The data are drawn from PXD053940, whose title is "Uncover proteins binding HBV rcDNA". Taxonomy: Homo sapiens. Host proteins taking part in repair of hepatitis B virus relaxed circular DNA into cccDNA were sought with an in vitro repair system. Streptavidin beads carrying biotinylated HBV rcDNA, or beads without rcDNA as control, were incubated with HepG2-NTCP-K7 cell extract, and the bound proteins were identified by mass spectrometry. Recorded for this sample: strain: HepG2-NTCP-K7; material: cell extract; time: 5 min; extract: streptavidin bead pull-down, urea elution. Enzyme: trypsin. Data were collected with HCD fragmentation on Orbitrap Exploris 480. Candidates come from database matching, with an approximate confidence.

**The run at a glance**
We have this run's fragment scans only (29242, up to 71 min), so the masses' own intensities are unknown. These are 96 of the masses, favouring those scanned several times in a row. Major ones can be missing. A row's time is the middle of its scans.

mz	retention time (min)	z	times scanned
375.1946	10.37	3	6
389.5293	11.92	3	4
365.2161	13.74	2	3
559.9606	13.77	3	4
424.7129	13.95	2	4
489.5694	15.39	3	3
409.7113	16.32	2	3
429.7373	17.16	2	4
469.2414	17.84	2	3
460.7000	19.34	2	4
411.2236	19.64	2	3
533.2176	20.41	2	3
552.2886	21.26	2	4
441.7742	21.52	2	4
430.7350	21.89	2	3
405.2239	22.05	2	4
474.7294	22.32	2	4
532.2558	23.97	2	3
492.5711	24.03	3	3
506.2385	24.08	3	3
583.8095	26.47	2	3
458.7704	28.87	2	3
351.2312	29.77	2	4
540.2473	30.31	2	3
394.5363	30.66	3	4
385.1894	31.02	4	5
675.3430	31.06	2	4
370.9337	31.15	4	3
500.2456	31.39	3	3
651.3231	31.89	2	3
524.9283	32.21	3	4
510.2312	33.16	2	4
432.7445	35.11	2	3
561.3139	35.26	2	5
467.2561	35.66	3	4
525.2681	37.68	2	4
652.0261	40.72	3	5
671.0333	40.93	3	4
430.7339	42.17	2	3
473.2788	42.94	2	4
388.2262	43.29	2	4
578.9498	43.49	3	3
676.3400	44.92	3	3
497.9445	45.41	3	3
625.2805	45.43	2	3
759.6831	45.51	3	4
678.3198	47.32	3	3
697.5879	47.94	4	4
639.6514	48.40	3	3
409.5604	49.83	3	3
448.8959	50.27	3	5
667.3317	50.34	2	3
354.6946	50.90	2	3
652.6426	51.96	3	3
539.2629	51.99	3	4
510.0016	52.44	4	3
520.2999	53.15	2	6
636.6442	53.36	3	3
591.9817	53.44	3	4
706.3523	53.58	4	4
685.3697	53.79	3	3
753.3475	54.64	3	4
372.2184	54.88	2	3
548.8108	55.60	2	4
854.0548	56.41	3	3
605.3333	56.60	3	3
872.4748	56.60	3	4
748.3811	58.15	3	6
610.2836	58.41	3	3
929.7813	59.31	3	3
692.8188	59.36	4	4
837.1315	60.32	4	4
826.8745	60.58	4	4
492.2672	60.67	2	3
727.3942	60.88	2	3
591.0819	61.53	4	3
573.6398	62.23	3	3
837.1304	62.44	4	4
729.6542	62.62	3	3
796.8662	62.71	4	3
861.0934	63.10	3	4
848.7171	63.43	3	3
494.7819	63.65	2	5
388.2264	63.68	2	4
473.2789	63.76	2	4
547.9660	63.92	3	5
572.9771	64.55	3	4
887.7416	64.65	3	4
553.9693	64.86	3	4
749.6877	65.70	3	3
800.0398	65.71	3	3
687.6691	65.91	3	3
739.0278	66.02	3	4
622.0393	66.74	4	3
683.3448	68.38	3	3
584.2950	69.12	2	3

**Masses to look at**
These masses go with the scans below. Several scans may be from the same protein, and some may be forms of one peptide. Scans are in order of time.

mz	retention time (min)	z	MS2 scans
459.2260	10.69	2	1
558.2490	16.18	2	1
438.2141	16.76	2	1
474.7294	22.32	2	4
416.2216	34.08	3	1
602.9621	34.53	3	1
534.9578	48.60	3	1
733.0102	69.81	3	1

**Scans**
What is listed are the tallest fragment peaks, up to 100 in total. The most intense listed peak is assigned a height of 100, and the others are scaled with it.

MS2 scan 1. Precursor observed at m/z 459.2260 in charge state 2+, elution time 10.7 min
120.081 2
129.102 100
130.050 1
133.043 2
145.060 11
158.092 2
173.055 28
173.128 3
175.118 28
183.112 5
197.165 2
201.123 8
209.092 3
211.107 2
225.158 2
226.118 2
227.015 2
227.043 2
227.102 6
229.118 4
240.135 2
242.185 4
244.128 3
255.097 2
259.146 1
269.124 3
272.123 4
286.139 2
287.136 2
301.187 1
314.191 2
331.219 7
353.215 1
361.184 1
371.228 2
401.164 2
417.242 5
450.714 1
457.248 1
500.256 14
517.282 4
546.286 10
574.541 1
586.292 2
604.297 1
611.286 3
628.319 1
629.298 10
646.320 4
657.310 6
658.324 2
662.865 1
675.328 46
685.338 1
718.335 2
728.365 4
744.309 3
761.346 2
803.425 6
Putative peptide: [Carbamyl]-EVEGERR (fairly confident)
Source protein: Isoform 2 of Tropomyosin alpha-3 chain (TPM3, P06753-2) (or a close relative)
Peak identities: 145.060 a1 | 158.092 y1-17 | 173.055 b1 | 175.118 y1 | 244.128 a2 | 259.146 y4^2 | 272.123 b2 | 286.139 internal VEG | 314.191 y2-17 | 331.219 y2 | 401.164 b3 | 450.714 precursor-17^2 | 500.256 y4-17 | 517.282 y4 | 628.319 y5-18 | 629.298 y5-17 | 646.320 y5 | 728.365 y6-17

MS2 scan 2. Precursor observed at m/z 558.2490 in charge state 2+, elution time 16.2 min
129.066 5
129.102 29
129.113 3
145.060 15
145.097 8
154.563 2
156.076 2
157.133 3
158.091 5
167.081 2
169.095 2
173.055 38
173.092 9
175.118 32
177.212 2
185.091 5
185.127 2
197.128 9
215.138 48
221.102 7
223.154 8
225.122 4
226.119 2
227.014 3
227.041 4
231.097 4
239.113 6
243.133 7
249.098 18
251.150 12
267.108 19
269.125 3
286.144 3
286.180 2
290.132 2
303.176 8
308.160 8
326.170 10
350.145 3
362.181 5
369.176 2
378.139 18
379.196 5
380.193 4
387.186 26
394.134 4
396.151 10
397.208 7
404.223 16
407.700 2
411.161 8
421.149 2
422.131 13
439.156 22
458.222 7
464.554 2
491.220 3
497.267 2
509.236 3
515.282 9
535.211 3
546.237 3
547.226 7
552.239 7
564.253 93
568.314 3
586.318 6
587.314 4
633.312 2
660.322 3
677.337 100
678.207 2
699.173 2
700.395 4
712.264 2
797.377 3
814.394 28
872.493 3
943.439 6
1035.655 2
Putative peptide: [Carbamyl]-EEHLC[Carbamidomethyl]TQR (fairly confident)
Source protein: Isoform 2 of Tropomyosin alpha-3 chain (TPM3, P06753-2)
Peak identities: 129.113 immonium R | 145.060 a1 | 158.091 y1-17 | 173.055 b1 | 175.118 y1 | 223.154 internal HL-28 | 239.113 internal EH-28 | 249.098 internal EH-18 | 251.150 internal HL | 267.108 internal EH | 303.176 y2 | 362.181 internal EHL-18 | 380.193 internal EHL | 404.223 y3 | 407.700 y6^2 | 411.161 a3 | 421.149 b3-18 | 439.156 b3 | 546.237 y4-18 | 547.226 y4-17 | 552.239 b4 | 564.253 y4 | 677.337 y5 | 712.264 b5 | 814.394 y6 | 943.439 y7

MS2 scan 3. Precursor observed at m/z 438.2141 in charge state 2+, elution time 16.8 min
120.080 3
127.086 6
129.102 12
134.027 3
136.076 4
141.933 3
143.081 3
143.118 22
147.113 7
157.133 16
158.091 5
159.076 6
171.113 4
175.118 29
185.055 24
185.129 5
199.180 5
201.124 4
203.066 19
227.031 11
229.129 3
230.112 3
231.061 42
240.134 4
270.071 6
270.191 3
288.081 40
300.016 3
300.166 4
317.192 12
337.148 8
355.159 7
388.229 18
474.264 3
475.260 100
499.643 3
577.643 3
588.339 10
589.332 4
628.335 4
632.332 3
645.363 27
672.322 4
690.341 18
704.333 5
Putative peptide: DDGLSAAAR (confident)
Source protein: Small EDRK-rich factor 2 (SERF2, P84101)
Peak identities: 143.081 internal AA | 143.118 internal GL-28 | 158.091 y1-17 | 159.076 internal SA | 171.113 internal GL | 175.118 y1 | 201.124 internal LS | 203.066 a2 | 229.129 y2-17 | 230.112 internal SAA | 231.061 b2 | 270.071 b3-18 | 288.081 b3 | 300.166 y3-17 | 317.192 y3 | 388.229 y4 | 475.260 y5 | 588.339 y6 | 628.335 y7-17 | 645.363 y7

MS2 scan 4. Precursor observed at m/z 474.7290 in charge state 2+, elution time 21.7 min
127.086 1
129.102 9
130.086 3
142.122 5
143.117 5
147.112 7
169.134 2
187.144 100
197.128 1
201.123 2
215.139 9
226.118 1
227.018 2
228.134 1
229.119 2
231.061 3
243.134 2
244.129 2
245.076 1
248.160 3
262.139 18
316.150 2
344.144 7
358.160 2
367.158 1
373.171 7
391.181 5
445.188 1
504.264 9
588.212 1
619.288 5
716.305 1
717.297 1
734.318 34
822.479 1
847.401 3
Putative peptide: TIDDLEDK (confident)
Source protein: Isoform 2 of Tropomyosin alpha-3 chain (TPM3, P06753-2)
Peak identities: 129.102 y1-18 | 130.086 y1-17 | 147.112 y1 | 187.144 a2 | 197.128 b2-18 | 201.123 internal ID-28 | 215.139 b2 | 229.119 internal ID | 231.061 internal DD | 243.134 internal LE | 244.129 y2-18 | 245.076 internal ED | 262.139 y2 | 344.144 internal IDD | 358.160 internal DLE | 373.171 y3-18 | 391.181 y3 | 445.188 b4 | 504.264 y4 | 619.288 y5 | 716.305 y6-18 | 717.297 y6-17 | 734.318 y6 | 847.401 y7

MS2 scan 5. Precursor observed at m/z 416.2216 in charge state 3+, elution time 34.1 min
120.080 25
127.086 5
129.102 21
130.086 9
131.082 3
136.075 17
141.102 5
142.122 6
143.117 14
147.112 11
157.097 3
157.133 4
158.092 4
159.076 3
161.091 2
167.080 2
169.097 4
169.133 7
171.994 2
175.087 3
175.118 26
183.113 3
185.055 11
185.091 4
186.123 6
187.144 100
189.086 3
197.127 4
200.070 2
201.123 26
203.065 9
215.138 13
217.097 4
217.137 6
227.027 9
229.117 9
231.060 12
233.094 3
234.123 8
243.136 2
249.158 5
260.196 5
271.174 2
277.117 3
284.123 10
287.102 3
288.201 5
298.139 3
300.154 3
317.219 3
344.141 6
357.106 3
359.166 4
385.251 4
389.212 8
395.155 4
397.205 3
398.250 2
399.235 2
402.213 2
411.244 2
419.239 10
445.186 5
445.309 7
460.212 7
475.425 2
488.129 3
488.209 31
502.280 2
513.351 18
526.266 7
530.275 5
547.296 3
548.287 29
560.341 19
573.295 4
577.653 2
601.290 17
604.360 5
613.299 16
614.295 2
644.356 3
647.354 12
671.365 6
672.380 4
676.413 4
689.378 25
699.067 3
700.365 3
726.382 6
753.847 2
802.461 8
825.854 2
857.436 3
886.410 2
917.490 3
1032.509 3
Against scan 4, this peptide measures about 298.20 Da heavier. Recurring here: that scan's b2, b4 and y1. Moved by the same mass: scan 4's y2 to 560.341 (y4 here), y3 to 689.378 (y5 here), y4 to 802.461 (y6 here), y5 to 917.490 (y7 here), y6 to 1032.509 (y8 here).
Putative peptide: TIDDLEDK[Carbamidomethyl]LK (leaning)
Source protein: Isoform 2 of Tropomyosin alpha-3 chain (TPM3, P06753-2), if the peptide is right
Peak identities: 129.102 y1-18 | 130.086 y1-17 | 147.112 y1 | 187.144 a2 | 197.127 b2-18 | 215.138 b2 | 260.196 y2 | 344.141 internal IDD | 445.186 b4 | 445.309 y3 | 560.341 y4 | 573.295 y9^2 | 671.365 y5-18 | 689.378 y5 | 802.461 y6 | 917.490 y7 | 1032.509 y8

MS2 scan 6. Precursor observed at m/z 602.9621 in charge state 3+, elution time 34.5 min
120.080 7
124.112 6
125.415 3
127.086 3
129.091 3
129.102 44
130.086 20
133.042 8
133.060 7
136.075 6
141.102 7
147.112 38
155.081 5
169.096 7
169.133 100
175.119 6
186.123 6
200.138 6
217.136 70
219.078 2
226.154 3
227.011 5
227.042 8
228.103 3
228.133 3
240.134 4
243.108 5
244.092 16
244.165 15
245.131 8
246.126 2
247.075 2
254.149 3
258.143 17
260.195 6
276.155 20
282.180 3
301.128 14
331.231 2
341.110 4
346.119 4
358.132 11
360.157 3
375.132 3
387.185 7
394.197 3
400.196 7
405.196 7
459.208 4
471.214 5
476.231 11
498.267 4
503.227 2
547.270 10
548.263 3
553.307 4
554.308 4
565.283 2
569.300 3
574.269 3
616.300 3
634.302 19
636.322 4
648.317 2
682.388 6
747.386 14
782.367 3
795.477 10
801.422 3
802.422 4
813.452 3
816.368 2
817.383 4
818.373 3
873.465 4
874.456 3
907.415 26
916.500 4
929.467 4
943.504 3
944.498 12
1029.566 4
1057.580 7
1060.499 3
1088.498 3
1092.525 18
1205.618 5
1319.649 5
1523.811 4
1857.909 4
Putative peptide: LMDQNLK[Carbamidomethyl]C[Carbamidomethyl]LSAAEEK (fairly confident)
Source protein: Isoform 2 of Tropomyosin alpha-3 chain (TPM3, P06753-2) (or a close relative)
Peak identities: 129.102 y1-18 | 130.086 y1-17 | 133.042 immonium C(cam) | 147.112 y1 | 217.136 a2 | 245.131 b2 | 258.143 y2-18 | 276.155 y2 | 358.132 internal DQN | 360.157 b3 | 375.132 internal MDQ | 387.185 y3-18 | 405.196 y3 | 459.208 y4-17 | 471.214 internal DQNL | 476.231 y4 | 547.270 y5 | 634.302 y6 | 747.386 y7 | 907.415 y8 | 1092.525 y9 | 1205.618 y10 | 1319.649 y11

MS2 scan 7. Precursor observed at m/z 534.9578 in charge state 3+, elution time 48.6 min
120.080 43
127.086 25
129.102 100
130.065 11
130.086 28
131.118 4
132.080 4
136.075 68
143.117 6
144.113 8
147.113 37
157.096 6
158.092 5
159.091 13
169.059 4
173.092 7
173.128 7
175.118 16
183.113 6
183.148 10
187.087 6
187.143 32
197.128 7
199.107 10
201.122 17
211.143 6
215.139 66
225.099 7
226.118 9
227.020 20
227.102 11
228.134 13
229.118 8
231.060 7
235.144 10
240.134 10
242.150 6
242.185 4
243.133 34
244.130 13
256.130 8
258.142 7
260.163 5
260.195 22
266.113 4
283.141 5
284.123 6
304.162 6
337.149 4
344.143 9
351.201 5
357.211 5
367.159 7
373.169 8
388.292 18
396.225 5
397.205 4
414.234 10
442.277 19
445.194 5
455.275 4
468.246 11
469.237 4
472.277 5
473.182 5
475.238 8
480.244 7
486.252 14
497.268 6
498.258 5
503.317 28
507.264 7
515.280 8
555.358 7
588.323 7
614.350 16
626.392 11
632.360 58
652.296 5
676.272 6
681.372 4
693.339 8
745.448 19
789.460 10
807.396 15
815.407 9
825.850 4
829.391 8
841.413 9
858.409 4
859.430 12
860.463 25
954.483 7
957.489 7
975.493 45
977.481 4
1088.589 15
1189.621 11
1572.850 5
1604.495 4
Putative peptide: [Carbamyl]-LEKTIDDLEDKLK (leaning); alternatively LEK[Carbamyl]TIDDLEDKLK (doubtful)
Source protein: Isoform 2 of Tropomyosin alpha-3 chain (TPM3, P06753-2)
Peak identities, taking the likeliest candidate: 129.102 a1 | 130.086 y1-17 | 147.113 y1 | 157.096 b1 | 199.107 b3-17^2 | 242.185 y2-18 | 258.142 b4^2 | 260.195 y2 | 344.143 internal IDD | 357.211 internal DKL | 373.169 internal EDK | 388.292 y3 | 396.225 b3-18 | 397.205 b3-17 | 414.234 b3 | 445.194 internal TIDD | 472.277 internal EKTI | 473.182 internal DDLE | 486.252 b8^2 | 497.268 b4-18 | 498.258 b4-17 | 503.317 y4 | 515.280 b4 | 614.350 y5-18 | 632.360 y5 | 745.448 y6 | 858.409 b7 | 860.463 y7 | 954.483 b8-17 | 957.489 y8-18 | 975.493 y8 | 1088.589 y9 | 1189.621 y10

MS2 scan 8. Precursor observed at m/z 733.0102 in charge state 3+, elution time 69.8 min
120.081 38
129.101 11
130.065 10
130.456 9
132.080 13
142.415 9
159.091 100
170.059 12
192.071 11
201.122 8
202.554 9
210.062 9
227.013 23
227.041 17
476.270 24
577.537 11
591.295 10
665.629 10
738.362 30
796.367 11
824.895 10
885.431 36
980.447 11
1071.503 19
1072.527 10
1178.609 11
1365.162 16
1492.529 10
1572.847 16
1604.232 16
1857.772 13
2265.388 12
Putative peptide: WNVHC[Carbamidomethyl]VTTQWFFDSIEK (fairly confident)
Source protein: DNA topoisomerase 2-binding protein 1 (TOPBP1, Q92547)
Peak identities: 120.081 immonium F | 129.101 y1-18 | 130.065 y2-17^2 | 159.091 immonium W | 201.122 internal VT | 476.270 y4 | 591.295 y5 | 738.362 y6 | 885.431 y7 | 980.447 b8-18 | 1071.503 y8

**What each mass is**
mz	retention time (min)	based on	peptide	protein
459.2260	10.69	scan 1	[Carbamyl]-EVEGERR	TPM3 (or a close relative)
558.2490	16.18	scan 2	[Carbamyl]-EEHLC[Carbamidomethyl]TQR	TPM3
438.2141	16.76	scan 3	DDGLSAAAR	SERF2
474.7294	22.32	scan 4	TIDDLEDK	TPM3
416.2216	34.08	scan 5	TIDDLEDK[Carbamidomethyl]LK (uncertain)	TPM3, if the peptide is right
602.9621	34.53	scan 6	LMDQNLK[Carbamidomethyl]C[Carbamidomethyl]LSAAEEK	TPM3 (or a close relative)
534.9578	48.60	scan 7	[Carbamyl]-LEKTIDDLEDKLK (site uncertain)	TPM3
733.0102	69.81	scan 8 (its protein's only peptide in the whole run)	WNVHC[Carbamidomethyl]VTTQWFFDSIEK	TOPBP1 (rests on one peptide)

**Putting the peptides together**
- Scans 1, 2, 4, 6 and 7: 5 peptides of Isoform 2 of Tropomyosin alpha-3 chain (TPM3, P06753-2). These scans cover residues 34-40, 163-177, 213-225 and 229-236 of its 248 residues. 2 of the peptides could also come from a close relative. Scan 5 may belong here too.